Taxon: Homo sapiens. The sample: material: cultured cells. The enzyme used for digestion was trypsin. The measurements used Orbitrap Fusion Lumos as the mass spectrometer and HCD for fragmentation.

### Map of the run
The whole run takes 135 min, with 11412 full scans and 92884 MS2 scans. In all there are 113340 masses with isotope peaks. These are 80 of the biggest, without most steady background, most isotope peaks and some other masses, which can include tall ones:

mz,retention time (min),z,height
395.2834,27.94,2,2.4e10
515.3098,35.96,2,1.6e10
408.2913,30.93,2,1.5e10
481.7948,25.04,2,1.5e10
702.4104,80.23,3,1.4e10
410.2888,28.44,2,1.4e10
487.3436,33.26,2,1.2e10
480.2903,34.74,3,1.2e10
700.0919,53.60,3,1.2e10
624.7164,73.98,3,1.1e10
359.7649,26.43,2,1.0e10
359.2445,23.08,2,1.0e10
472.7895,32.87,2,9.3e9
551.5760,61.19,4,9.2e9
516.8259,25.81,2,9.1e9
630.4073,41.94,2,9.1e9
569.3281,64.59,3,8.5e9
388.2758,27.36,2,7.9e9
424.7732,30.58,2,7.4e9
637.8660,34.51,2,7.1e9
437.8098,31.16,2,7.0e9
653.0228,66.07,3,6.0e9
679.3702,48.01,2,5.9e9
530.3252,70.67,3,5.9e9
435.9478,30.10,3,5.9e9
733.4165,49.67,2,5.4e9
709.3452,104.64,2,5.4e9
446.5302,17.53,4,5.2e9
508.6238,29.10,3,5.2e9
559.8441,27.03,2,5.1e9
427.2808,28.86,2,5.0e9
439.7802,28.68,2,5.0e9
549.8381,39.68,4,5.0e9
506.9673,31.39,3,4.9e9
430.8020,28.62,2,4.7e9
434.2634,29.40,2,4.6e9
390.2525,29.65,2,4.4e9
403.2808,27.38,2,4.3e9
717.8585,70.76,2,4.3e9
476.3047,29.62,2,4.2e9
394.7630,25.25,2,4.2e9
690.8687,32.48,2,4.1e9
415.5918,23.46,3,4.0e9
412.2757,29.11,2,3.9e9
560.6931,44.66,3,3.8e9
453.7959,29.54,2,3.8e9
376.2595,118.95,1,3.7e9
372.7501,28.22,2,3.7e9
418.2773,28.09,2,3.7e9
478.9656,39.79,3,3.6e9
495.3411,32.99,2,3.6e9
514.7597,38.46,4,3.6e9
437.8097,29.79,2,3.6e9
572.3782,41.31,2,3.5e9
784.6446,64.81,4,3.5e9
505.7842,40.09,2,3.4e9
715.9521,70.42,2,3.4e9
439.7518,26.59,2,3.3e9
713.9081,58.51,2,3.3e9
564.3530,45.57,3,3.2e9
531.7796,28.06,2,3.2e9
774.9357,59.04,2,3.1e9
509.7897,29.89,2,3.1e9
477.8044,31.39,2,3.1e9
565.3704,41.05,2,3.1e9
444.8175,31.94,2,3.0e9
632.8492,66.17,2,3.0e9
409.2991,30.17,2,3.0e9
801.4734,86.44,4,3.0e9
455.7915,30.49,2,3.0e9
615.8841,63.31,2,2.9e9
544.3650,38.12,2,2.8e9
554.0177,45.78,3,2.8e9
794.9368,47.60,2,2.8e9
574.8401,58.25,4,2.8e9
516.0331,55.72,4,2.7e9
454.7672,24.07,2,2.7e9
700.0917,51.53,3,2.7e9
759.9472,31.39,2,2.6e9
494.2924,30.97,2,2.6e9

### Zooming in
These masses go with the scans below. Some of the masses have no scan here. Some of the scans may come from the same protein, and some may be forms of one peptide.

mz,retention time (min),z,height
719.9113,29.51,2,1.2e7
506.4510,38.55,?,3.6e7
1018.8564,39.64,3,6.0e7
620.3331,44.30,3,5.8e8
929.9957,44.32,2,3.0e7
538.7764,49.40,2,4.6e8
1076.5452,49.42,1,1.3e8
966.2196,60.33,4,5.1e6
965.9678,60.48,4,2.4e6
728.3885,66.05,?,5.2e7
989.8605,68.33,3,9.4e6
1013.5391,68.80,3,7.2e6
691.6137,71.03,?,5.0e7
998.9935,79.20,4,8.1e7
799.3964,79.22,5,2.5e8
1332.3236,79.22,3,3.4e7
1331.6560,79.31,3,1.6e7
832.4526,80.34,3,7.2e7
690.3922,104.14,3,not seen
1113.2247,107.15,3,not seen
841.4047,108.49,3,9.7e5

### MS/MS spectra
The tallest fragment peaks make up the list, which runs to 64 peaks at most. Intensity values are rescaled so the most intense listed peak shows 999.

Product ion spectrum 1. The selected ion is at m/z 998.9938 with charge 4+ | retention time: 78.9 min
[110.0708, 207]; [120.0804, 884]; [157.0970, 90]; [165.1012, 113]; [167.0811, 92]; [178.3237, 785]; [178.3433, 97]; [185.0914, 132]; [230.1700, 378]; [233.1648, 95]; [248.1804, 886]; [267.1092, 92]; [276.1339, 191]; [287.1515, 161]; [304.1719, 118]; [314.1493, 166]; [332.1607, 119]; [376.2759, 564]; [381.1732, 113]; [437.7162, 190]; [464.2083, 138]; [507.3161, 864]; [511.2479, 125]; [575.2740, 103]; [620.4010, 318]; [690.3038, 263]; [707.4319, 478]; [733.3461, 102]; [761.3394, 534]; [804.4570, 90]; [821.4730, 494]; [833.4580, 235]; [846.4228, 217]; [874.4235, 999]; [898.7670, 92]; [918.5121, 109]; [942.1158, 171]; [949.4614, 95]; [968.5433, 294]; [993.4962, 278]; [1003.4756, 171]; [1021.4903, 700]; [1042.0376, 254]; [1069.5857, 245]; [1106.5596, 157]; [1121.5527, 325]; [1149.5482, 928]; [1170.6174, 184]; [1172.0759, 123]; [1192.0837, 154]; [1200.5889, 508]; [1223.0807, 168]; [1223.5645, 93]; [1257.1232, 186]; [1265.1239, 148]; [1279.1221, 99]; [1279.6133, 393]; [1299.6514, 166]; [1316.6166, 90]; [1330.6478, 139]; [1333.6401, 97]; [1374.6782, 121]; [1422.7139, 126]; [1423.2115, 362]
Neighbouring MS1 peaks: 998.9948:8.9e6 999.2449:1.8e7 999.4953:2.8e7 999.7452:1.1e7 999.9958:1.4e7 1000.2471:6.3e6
Matched peaks: 110.0708 immonium H, 120.0804 immonium F, 230.1700 intact tag, 314.1493 internal PSF-18, 332.1607 internal PSF, 376.2759 y1, 507.3161 y2, 620.4010 y3, 707.4319 y4, 804.4570 y5-17, 821.4730 y5, 846.4228 b12-18^2, 898.7670 b21^3, 968.5433 y6, 1069.5857 y7, 1279.1221 b20^2
Top hit: (tmt)-FRC(cam)PEALFQPSFLGMESC(cam)GIHETTFNSIMK(tmt)
Reliability: fairly confident, 90%

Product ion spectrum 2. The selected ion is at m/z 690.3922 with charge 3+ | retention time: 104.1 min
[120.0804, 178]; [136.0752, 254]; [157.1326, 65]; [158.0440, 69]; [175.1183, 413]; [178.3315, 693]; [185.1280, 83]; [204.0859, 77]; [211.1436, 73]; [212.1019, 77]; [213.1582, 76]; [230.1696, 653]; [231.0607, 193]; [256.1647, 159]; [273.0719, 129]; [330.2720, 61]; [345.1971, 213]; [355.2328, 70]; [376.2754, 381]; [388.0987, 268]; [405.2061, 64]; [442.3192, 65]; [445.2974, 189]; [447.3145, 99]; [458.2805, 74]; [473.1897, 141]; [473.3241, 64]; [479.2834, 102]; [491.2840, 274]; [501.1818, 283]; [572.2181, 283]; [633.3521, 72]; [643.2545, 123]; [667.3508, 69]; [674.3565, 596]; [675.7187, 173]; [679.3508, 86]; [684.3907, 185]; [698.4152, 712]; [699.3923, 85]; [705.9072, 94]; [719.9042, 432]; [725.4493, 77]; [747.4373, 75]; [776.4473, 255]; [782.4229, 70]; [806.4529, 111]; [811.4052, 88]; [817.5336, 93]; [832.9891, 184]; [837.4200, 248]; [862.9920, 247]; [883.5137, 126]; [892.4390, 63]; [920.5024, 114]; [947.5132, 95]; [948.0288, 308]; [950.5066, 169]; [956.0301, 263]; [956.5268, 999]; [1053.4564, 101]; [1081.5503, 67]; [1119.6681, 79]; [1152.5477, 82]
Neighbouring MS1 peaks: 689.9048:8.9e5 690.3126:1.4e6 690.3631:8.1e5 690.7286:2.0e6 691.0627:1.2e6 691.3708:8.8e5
Matched peaks: 136.0752 immonium Y, 175.1183 y1, 230.1696 intact tag, 345.1971 b1, 405.2061 y3, 458.2805 b2, 674.3565 b4, 684.3907 precursor-18^3, 698.4152 y9^2, 719.9042 b8^2, 776.4473 b9^2, 806.4529 y11^2, 832.9891 b10^2, 837.4200 b5, 862.9920 y12^2, 883.5137 b11^2, 948.0288 b12^2, 950.5066 b6, 1081.5503 b7, 1119.6681 y7
Top hit: (tmt)-DLTDYLMK(tmt)ILTER
Reliability: confident, 99%

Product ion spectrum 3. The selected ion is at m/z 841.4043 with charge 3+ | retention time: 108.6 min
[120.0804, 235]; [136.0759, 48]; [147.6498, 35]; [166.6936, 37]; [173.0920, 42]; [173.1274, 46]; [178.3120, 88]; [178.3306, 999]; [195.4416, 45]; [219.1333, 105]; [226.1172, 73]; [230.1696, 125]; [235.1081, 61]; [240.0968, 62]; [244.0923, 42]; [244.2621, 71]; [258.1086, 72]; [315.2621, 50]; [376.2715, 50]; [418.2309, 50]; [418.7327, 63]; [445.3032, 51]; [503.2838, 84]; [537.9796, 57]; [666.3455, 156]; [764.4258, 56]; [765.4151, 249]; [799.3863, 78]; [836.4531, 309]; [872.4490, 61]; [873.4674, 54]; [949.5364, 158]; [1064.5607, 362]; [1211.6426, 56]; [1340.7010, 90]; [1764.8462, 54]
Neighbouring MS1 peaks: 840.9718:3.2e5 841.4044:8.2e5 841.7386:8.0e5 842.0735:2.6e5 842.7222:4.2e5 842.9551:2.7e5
Matched peaks: 120.0804 immonium F, 136.0759 immonium Y, 173.0920 internal AT, 219.1333 y2, 230.1696 intact tag, 240.0968 internal EQ-18, 258.1086 internal EQ, 315.2621 a1, 503.2838 b2, 666.3455 b3, 765.4151 b4, 836.4531 b5, 949.5364 b6, 1064.5607 b7
Top hit: (tmt)-LC(cam)YVALDFEQEMATAASSSSL
Reliability: fairly confident, 90%

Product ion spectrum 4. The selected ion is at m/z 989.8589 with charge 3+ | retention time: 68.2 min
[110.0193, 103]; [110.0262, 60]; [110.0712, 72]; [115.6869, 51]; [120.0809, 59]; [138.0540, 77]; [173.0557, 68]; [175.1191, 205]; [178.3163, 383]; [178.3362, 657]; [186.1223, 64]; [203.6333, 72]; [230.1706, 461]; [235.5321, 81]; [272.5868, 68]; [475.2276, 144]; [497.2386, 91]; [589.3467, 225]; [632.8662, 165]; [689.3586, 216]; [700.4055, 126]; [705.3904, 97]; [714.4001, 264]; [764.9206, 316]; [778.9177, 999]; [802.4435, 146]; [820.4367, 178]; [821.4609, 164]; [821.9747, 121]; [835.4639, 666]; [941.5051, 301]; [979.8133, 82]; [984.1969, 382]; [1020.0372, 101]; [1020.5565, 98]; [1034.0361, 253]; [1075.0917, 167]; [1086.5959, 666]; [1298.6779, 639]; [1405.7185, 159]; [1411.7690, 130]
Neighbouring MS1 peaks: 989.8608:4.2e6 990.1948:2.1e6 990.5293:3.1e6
Matched peaks: 173.0557 internal DG, 175.1191 y1, 230.1706 intact tag, 475.2276 y4, 497.2386 internal PDGQV, 589.3467 b7^2, 632.8662 b8^2, 689.3586 y6, 705.3904 b9-18^2, 714.4001 b9^2, 778.9177 b10^2, 802.4435 y7, 820.4367 b6, 835.4639 b11^2, 941.5051 b13^2, 984.1969 precursor-17^3, 1034.0361 b15^2, 1086.5959 y10, 1298.6779 y12, 1411.7690 y13
Top hit: (tmt)-SSSSLEK(tmt)SYELPDGQVITIGNER
Reliability: confident, 99%

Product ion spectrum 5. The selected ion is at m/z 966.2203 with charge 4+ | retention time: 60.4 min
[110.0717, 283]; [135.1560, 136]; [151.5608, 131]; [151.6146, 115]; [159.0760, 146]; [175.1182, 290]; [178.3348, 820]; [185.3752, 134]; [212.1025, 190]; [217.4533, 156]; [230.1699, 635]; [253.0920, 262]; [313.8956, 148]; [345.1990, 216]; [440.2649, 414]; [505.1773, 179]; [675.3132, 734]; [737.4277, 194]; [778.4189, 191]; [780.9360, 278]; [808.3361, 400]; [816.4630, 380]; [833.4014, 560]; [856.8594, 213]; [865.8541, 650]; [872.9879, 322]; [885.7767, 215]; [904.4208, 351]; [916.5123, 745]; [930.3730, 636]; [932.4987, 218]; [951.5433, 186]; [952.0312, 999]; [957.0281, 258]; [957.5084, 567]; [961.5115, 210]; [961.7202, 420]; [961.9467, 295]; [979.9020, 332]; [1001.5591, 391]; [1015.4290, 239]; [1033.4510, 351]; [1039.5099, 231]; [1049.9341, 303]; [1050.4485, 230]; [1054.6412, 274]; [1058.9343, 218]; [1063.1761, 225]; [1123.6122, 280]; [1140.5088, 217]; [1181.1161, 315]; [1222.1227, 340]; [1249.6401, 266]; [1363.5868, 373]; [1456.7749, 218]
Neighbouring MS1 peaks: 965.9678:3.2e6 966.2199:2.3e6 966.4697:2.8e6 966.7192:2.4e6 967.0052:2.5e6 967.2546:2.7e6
Matched peaks: 110.0717 immonium H, 159.0760 internal AS, 175.1182 y1, 230.1699 intact tag, 253.0920 internal DH, 345.1990 b1, 440.2649 y4, 675.3132 b4, 737.4277 y13^2, 780.9360 y14^2, 808.3361 b13^2, 816.4630 y15^2, 856.8594 b14-18^2, 865.8541 b14^2, 872.9879 y16^2, 904.4208 b7, 916.5123 y17^2, 930.3730 b15^2, 952.0312 y18^2, 961.7202 precursor-17^4, 979.9020 b16^2, 1001.5591 y19^2, 1015.4290 b17^2, 1033.4510 b8, 1049.9341 b18-18^2, 1054.6412 y8, 1058.9343 b18^2, 1123.6122 y21^2, 1181.1161 y22^2, 1249.6401 y23^2, 1363.5868 b11
Top hit: (tmt)-DSQDASAEQSDHDDEVASLASASGGFGTK(tmt)VPAPR isolated at M+1
Reliability: confident, 99%

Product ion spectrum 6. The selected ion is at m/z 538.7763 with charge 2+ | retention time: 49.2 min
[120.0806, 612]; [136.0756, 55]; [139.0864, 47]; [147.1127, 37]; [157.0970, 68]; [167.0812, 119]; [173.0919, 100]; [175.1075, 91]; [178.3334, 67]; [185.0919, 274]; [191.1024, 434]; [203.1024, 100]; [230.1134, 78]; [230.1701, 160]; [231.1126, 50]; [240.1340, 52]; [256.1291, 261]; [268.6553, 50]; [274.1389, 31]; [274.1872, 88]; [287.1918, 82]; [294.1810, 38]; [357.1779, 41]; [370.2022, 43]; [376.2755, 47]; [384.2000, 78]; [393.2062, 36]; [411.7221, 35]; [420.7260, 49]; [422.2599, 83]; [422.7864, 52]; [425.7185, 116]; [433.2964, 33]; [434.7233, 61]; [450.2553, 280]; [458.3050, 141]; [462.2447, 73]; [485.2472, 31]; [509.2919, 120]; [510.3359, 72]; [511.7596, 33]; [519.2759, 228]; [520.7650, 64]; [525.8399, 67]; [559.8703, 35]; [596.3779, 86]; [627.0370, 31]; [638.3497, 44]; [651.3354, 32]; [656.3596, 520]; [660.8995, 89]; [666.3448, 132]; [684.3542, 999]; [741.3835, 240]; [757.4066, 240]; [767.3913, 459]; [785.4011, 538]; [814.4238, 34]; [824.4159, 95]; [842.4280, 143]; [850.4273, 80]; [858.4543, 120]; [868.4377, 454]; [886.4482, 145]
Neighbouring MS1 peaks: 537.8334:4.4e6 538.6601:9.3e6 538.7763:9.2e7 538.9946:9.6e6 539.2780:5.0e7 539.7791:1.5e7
Matched peaks: 120.0806 immonium F, 136.0756 immonium Y, 173.0919 y2-18, 175.1075 internal TT-28, 185.0919 internal TT-18, 191.1024 y2, 203.1024 internal TT, 230.1701 intact tag, 274.1389 y3-18, 287.1918 b1, 422.2599 a2, 450.2553 b2, 509.2919 a3, 519.2759 b3-18, 656.3596 a4, 666.3448 b4-18, 684.3542 b4, 757.4066 a5, 767.3913 b5-18, 785.4011 b5, 858.4543 a6, 868.4377 b6-18, 886.4482 b6
Top hit: (tmt)-GYSFTTTA
Reliability: confident, 98%

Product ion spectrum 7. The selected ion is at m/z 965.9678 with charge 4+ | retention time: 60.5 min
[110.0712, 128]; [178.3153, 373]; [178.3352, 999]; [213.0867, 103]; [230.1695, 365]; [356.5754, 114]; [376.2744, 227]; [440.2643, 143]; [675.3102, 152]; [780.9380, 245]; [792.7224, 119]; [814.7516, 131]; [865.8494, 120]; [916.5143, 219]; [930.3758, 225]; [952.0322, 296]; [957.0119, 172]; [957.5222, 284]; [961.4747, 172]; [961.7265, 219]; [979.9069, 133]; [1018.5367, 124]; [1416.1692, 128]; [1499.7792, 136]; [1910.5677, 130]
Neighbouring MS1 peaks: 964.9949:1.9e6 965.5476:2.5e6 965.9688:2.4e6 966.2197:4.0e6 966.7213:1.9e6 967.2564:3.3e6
Matched peaks: 110.0712 immonium H, 230.1695 intact tag, 440.2643 y4, 675.3102 b4, 780.9380 y14^2, 865.8494 b14^2, 916.5143 y17^2, 930.3758 b15^2, 952.0322 y18^2, 961.4747 precursor-18^4, 961.7265 precursor-18^4+i, 979.9069 b16^2
Top hit: (tmt)-DSQDASAEQSDHDDEVASLASASGGFGTK(tmt)VPAPR
Reliability: tentative, 60%

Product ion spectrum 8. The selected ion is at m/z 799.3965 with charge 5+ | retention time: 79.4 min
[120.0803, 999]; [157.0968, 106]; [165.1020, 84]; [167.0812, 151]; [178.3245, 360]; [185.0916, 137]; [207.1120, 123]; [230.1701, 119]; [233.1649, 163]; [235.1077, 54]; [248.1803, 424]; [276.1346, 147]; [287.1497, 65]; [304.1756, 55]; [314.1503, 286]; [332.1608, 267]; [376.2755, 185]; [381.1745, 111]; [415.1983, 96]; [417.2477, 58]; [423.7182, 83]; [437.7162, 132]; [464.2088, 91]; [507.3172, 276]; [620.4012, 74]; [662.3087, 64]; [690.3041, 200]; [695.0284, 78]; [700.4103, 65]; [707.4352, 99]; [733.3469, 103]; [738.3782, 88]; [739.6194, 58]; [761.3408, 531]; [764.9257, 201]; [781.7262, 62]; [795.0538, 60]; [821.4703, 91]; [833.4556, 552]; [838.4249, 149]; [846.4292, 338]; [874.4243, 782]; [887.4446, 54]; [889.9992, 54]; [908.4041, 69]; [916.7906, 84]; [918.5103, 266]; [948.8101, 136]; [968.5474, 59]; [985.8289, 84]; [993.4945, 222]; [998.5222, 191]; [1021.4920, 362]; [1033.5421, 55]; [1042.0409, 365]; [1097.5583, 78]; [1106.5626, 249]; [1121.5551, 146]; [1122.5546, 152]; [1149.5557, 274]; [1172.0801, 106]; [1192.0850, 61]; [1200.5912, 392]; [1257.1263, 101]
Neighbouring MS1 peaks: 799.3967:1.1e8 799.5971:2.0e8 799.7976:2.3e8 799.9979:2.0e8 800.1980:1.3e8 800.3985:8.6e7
The same neutral mass as scan 1, in a different charge state and at about the same time. Shared peaks include scan 1's y1, y2, y3, y4, y5 and y6.
Matched peaks: 120.0803 immonium F, 230.1701 intact tag, 376.2755 y1, 507.3172 y2, 620.4012 y3, 707.4352 y4, 738.3782 b10^2, 821.4703 y5, 846.4292 b12-18^2, 968.5474 y6
Top hit: (tmt)-FRC(cam)PEALFQPSFLGMESC(cam)GIHETTFNSIMK(tmt)
Reliability: tentative, 60%

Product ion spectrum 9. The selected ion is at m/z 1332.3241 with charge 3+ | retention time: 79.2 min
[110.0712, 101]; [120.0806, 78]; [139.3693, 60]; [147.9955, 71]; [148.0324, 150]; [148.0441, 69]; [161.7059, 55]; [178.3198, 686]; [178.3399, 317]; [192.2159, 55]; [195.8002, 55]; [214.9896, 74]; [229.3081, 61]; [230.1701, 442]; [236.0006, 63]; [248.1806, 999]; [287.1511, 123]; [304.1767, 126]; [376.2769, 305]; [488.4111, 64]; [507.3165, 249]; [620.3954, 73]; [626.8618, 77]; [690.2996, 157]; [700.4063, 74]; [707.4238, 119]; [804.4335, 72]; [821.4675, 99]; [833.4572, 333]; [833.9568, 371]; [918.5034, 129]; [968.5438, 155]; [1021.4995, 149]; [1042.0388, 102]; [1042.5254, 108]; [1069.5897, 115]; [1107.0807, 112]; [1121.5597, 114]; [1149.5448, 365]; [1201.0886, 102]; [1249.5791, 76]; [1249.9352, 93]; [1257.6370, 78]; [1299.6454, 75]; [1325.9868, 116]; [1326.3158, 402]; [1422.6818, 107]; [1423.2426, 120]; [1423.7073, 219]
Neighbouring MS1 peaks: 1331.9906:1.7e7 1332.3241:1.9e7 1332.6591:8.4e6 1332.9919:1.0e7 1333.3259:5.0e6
Matched peaks: 110.0712 immonium H, 120.0806 immonium F, 230.1701 intact tag, 376.2769 y1, 507.3165 y2, 620.3954 y3, 707.4238 y4, 804.4335 y5-17, 821.4675 y5, 968.5438 y6, 1069.5897 y7, 1325.9868 precursor-17^3, 1326.3158 precursor-17^3+i
Top hit: (tmt)-FRC(cam)PEALFQPSFLGMESC(cam)GIHETTFNSIMK(tmt) isolated at M+2
Reliability: tentative, 60%

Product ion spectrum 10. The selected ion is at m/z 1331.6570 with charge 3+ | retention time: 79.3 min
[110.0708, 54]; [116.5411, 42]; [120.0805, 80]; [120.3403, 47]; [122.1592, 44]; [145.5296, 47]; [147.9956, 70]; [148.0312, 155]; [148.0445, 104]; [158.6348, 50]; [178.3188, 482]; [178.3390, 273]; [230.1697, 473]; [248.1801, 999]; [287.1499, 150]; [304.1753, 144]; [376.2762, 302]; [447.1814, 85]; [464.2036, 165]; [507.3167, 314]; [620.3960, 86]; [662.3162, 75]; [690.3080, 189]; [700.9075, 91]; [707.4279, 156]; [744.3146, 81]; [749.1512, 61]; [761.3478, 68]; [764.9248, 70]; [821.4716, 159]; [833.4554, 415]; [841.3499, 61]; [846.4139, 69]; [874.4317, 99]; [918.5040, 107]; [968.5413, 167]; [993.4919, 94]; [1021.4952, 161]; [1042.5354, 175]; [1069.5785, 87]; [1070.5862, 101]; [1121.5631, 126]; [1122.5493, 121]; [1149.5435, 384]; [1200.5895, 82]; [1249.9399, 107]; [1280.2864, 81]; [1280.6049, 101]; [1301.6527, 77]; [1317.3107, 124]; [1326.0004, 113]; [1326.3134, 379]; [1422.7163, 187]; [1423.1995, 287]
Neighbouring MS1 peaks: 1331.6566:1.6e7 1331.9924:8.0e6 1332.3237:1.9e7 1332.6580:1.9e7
The same neutral mass as scan 1, in a different charge state and at about the same time. Shared peaks include scan 1's y1, y2, y3, y4, y5, y6 and y7.
Matched peaks: 110.0708 immonium H, 120.0805 immonium F, 230.1697 intact tag, 376.2762 y1, 507.3167 y2, 620.3960 y3, 707.4279 y4, 821.4716 y5, 968.5413 y6, 1069.5785 y7, 1070.5862 y7+i
Top hit: (tmt)-FRC(cam)PEALFQPSFLGMESC(cam)GIHETTFNSIMK(tmt)
Reliability: tentative, 60%

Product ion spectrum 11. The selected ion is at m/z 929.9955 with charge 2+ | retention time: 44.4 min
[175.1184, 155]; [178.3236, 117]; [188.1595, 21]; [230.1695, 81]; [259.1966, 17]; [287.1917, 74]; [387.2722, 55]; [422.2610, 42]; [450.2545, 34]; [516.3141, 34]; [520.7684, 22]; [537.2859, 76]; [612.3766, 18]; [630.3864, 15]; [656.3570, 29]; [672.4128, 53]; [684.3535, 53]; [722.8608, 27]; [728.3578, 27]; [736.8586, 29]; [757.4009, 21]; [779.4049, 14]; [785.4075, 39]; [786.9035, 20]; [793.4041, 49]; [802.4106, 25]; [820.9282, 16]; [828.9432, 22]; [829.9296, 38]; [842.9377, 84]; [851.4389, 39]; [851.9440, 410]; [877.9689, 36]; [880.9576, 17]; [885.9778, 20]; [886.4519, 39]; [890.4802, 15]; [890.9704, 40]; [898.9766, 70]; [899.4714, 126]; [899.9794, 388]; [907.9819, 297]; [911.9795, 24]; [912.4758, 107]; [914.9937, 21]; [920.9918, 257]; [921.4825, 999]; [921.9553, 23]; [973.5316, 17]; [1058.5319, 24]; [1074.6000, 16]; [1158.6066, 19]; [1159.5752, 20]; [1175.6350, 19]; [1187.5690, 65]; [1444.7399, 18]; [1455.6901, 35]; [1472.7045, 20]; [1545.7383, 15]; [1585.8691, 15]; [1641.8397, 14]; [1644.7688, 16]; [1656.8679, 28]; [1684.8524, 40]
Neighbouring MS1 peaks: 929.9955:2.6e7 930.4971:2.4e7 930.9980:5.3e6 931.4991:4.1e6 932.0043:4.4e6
Against scan 6, the neutral mass is about 782.44 Da heavier. Recurring here: that scan's b1, b2, b4, b5 and b6. Shifted by that mass: scan 6's y2 to 973.5316 (y8 here).
Matched peaks: 175.1184 y1, 230.1695 intact tag, 259.1966 a1, 287.1917 b1, 387.2722 y3, 422.2610 a2, 450.2545 b2, 516.3141 y4, 537.2859 b3, 656.3570 a4, 672.4128 y5, 684.3535 b4, 728.3578 b11-17^2, 736.8586 b11^2, 757.4009 a5, 785.4075 b5, 786.9035 y13^2, 793.4041 b12^2, 842.9377 b13^2, 886.4519 b6, 920.9918 precursor-18^2, 921.4825 precursor-17^2, 973.5316 y8, 1058.5319 b8, 1074.6000 y9, 1158.6066 y10-17, 1159.5752 a9, 1175.6350 y10, 1187.5690 b9, 1455.6901 b11-17, 1472.7045 b11, 1656.8679 a13, 1684.8524 b13
Top hit: (tmt)-GYSFTTTAEREIVR
Reliability: confident, 99%

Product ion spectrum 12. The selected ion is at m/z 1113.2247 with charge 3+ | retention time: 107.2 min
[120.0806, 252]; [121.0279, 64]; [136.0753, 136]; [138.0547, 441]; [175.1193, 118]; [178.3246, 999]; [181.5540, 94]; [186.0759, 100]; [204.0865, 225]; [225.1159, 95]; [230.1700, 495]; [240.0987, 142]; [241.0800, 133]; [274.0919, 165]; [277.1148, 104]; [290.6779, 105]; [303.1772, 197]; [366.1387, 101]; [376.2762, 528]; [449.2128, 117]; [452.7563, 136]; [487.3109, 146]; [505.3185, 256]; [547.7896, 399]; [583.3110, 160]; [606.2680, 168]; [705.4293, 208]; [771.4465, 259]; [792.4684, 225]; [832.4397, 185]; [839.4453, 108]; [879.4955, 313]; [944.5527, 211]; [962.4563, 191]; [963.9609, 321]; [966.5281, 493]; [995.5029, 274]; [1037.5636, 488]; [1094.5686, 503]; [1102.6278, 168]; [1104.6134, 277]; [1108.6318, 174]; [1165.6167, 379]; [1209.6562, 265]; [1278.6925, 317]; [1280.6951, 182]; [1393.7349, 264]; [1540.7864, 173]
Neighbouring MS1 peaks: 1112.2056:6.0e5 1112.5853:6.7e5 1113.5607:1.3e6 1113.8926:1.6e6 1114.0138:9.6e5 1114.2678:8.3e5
Matched peaks: 120.0806 immonium F, 136.0753 immonium Y, 230.1700 intact tag, 277.1148 internal FE, 376.2762 y1, 487.3109 y2-18, 505.3185 y2, 547.7896 b6^2, 583.3110 b7^2, 705.4293 y4, 792.4684 y5, 832.4397 b4, 879.4955 y6, 963.9609 b13^2, 966.5281 y7, 995.5029 b5, 1037.5636 y8, 1094.5686 b6, 1165.6167 b7, 1209.6562 y10, 1278.6925 b8, 1280.6951 y11, 1393.7349 b9, 1540.7864 b10
Top hit: (tmt)-EK(lac)LC(cam)YVALDFEQEMATAASSSSLEK(tmt)
Reliability: leaning, 75%

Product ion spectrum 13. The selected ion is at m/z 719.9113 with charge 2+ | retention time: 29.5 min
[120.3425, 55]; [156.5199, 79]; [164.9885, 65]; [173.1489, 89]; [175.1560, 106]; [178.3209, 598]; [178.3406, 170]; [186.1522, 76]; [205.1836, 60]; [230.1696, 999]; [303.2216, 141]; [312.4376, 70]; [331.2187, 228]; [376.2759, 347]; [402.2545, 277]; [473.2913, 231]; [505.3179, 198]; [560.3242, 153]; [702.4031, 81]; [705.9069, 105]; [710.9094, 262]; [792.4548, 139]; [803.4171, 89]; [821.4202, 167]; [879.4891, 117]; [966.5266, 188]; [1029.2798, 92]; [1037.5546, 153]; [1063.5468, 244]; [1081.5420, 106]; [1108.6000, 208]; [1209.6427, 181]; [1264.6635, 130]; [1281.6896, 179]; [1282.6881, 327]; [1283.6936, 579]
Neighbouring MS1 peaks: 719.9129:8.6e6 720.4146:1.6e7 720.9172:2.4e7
Matched peaks: 230.1696 intact tag, 303.2216 a1, 331.2187 b1, 376.2759 y1, 402.2545 b2, 473.2913 b3, 505.3179 y2, 560.3242 b4, 710.9094 precursor-18^2, 803.4171 b7-18, 821.4202 b7, 879.4891 y6, 966.5266 y7, 1037.5546 y8, 1063.5468 b9, 1108.6000 y9
Top hit: (tmt)-TAASSSSLEK(tmt)
Reliability: confident, 99%

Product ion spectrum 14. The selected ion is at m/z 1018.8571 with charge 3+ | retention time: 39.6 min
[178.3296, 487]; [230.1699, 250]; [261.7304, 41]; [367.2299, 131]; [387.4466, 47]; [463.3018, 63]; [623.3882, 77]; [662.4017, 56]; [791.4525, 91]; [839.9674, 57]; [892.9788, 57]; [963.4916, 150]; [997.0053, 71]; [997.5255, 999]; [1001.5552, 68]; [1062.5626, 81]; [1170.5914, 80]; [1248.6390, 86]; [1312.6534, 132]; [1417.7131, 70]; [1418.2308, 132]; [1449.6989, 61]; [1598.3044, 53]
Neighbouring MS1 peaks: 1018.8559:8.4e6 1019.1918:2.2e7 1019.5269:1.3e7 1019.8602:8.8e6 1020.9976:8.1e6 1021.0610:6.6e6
Matched peaks: 230.1699 intact tag, 367.2299 b1, 463.3018 y2, 662.4017 y4, 791.4525 y5, 892.9788 y12^2, 963.4916 y7, 997.0053 b14^2, 997.5255 precursor-64^3, 1062.5626 y8, 1312.6534 y10
Top hit: (tmt)-HQGVM(ox)VGMGQK(tmt)DSYVGDEAQSK(tmt)
Reliability: tentative, 45%
Next best: (tmt)-HQGVMVGM(ox)GQK(tmt)DSYVGDEAQSK(tmt) - tentative, 40%
The site of the modification is ambiguous.

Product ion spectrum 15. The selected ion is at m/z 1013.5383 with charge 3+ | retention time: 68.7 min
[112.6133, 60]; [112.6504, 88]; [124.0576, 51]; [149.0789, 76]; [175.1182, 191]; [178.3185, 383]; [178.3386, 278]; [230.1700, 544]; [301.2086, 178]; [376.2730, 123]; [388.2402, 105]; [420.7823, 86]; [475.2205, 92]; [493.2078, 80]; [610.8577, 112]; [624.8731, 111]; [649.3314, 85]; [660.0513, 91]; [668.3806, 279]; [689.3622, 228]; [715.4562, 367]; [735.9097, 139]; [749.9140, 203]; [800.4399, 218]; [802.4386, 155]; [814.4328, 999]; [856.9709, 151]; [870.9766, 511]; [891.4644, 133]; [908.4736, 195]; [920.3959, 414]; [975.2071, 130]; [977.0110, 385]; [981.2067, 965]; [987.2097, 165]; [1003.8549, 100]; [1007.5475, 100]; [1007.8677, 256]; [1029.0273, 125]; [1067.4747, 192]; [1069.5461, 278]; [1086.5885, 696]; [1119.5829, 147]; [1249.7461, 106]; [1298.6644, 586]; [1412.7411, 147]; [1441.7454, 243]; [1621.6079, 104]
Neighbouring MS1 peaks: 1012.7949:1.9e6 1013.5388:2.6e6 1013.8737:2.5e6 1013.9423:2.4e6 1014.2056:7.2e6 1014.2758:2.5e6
Relative to scan 4, this peptide measures about 71.04 Da heavier. Recurring here: scan 4's y1, y4, y6, y7, y10 and y12. Moved by the same mass, divided by the ion's charge: scan 4's b6 to 891.4644 (b7 here), b7^2 to 624.8731 (b8^2 here), b8^2 to 668.3806 (b9^2 here), b9^2 to 749.9140 (b10^2 here), b10^2 to 814.4328 (b11^2 here).
Matched peaks: 175.1182 y1, 230.1700 intact tag, 301.2086 b1, 388.2402 b2, 475.2205 y4, 624.8731 b8^2, 649.3314 b5, 668.3806 b9^2, 689.3622 y6, 749.9140 b10^2, 802.4386 y7, 814.4328 b11^2, 870.9766 b12^2, 891.4644 b7, 977.0110 b14^2, 1007.5475 precursor-18^3, 1007.8677 precursor-17^3, 1069.5461 b16^2, 1086.5885 y10, 1298.6644 y12
Top hit: (tmt)-ASSSSLEK(tmt)SYELPDGQVITIGNER
Reliability: confident, 99%

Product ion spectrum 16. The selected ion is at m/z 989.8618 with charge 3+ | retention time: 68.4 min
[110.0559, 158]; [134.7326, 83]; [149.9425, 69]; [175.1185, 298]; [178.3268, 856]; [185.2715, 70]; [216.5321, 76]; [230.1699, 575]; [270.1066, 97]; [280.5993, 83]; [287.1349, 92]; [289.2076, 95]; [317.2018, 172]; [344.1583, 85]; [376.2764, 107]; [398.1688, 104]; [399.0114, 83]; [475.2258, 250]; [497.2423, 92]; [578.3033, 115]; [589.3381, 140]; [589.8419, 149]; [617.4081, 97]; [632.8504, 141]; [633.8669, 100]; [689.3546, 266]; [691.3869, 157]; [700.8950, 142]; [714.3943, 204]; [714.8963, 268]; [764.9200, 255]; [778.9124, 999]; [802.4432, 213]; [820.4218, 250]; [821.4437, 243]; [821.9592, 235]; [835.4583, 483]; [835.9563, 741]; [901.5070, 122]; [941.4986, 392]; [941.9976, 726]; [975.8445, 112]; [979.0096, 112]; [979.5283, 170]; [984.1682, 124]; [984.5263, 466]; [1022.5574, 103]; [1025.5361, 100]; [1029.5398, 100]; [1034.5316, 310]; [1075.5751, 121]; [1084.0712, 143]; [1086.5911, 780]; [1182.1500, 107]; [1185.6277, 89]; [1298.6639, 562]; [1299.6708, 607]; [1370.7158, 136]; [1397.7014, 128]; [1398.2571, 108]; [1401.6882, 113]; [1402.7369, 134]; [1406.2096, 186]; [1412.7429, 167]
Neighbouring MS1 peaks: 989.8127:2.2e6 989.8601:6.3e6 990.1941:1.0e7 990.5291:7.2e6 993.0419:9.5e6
The same precursor as scan 4 and at about the same time. Shared peaks include scan 4's b11^2, b13^2, y1, y4, y6, y7, y10 and y12.
Matched peaks: 175.1185 y1, 230.1699 intact tag, 270.1066 internal PDG, 287.1349 y2-17, 289.2076 a1, 317.2018 b1, 398.1688 internal PDGQ, 475.2258 y4, 578.3033 b4, 589.3381 b7^2, 589.8419 b7^2+i, 632.8504 b8^2, 689.3546 y6, 691.3869 b5, 714.3943 b9^2, 714.8963 b9^2+i, 778.9124 b10^2, 802.4432 y7, 820.4218 b6, 835.4583 b11^2, 835.9563 b11^2+i, 901.5070 y8, 941.4986 b13^2, 941.9976 b13^2+i, 984.1682 precursor-17^3, 1025.5361 b15-17^2, 1086.5911 y10, 1298.6639 y12, 1299.6708 y12+i
Top hit: (tmt)-SSSSLEK(tmt)SYELPDGQVITIGNER
Reliability: confident, 99%

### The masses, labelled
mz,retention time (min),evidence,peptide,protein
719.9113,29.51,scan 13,(tmt)-TAASSSSLEK(tmt),ACTG1 (or a close relative)
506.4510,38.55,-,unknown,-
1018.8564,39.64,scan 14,(tmt)-HQGVM(ox)VGMGQK(tmt)DSYVGDEAQSK(tmt) (site uncertain),ACTG1 (or a close relative)
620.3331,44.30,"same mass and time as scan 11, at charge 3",(tmt)-GYSFTTTAEREIVR,ACTG1 (or a close relative)
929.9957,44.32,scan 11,(tmt)-GYSFTTTAEREIVR,ACTG1 (or a close relative)
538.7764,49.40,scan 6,(tmt)-GYSFTTTA,ACTG1 (or a close relative)
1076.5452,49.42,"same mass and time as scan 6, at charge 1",(tmt)-GYSFTTTA,ACTG1 (or a close relative)
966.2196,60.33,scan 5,(tmt)-DSQDASAEQSDHDDEVASLASASGGFGTK(tmt)VPAPR isolated at M+1,EDC4
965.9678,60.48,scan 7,(tmt)-DSQDASAEQSDHDDEVASLASASGGFGTK(tmt)VPAPR (uncertain),"EDC4, if the peptide is right"
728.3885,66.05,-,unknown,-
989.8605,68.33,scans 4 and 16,(tmt)-SSSSLEK(tmt)SYELPDGQVITIGNER,ACTG1 (or a close relative)
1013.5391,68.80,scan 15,(tmt)-ASSSSLEK(tmt)SYELPDGQVITIGNER,ACTG1 (or a close relative)
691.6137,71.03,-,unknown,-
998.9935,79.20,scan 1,(tmt)-FRC(cam)PEALFQPSFLGMESC(cam)GIHETTFNSIMK(tmt),ACTG1 (or a close relative)
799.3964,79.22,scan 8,(tmt)-FRC(cam)PEALFQPSFLGMESC(cam)GIHETTFNSIMK(tmt) (uncertain),"ACTG1 (or a close relative), if the peptide is right"
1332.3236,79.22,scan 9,(tmt)-FRC(cam)PEALFQPSFLGMESC(cam)GIHETTFNSIMK(tmt) isolated at M+2 (uncertain),"ACTG1 (or a close relative), if the peptide is right"
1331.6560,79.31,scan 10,(tmt)-FRC(cam)PEALFQPSFLGMESC(cam)GIHETTFNSIMK(tmt) (uncertain),"ACTG1 (or a close relative), if the peptide is right"
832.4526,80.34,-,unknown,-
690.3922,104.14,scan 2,(tmt)-DLTDYLMK(tmt)ILTER,ACTG1 (or a close relative)
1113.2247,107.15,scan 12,(tmt)-EK(lac)LC(cam)YVALDFEQEMATAASSSSLEK(tmt) (uncertain),"ACTG1 (or a close relative), if the peptide is right"
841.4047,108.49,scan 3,(tmt)-LC(cam)YVALDFEQEMATAASSSSL,ACTG1 (or a close relative)

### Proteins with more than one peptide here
- Scans 1, 2, 3, 4, 6, 11, 13, 14, 15 and 16: 9 peptides of Actin, cytoplasmic 2 (ACTG1, P63261). These scans cover residues 40-61, 184-210 and 216-284 of its 375 residues. Each could also come from a close relative. Scans 8, 9, 10 and 12 may belong here too.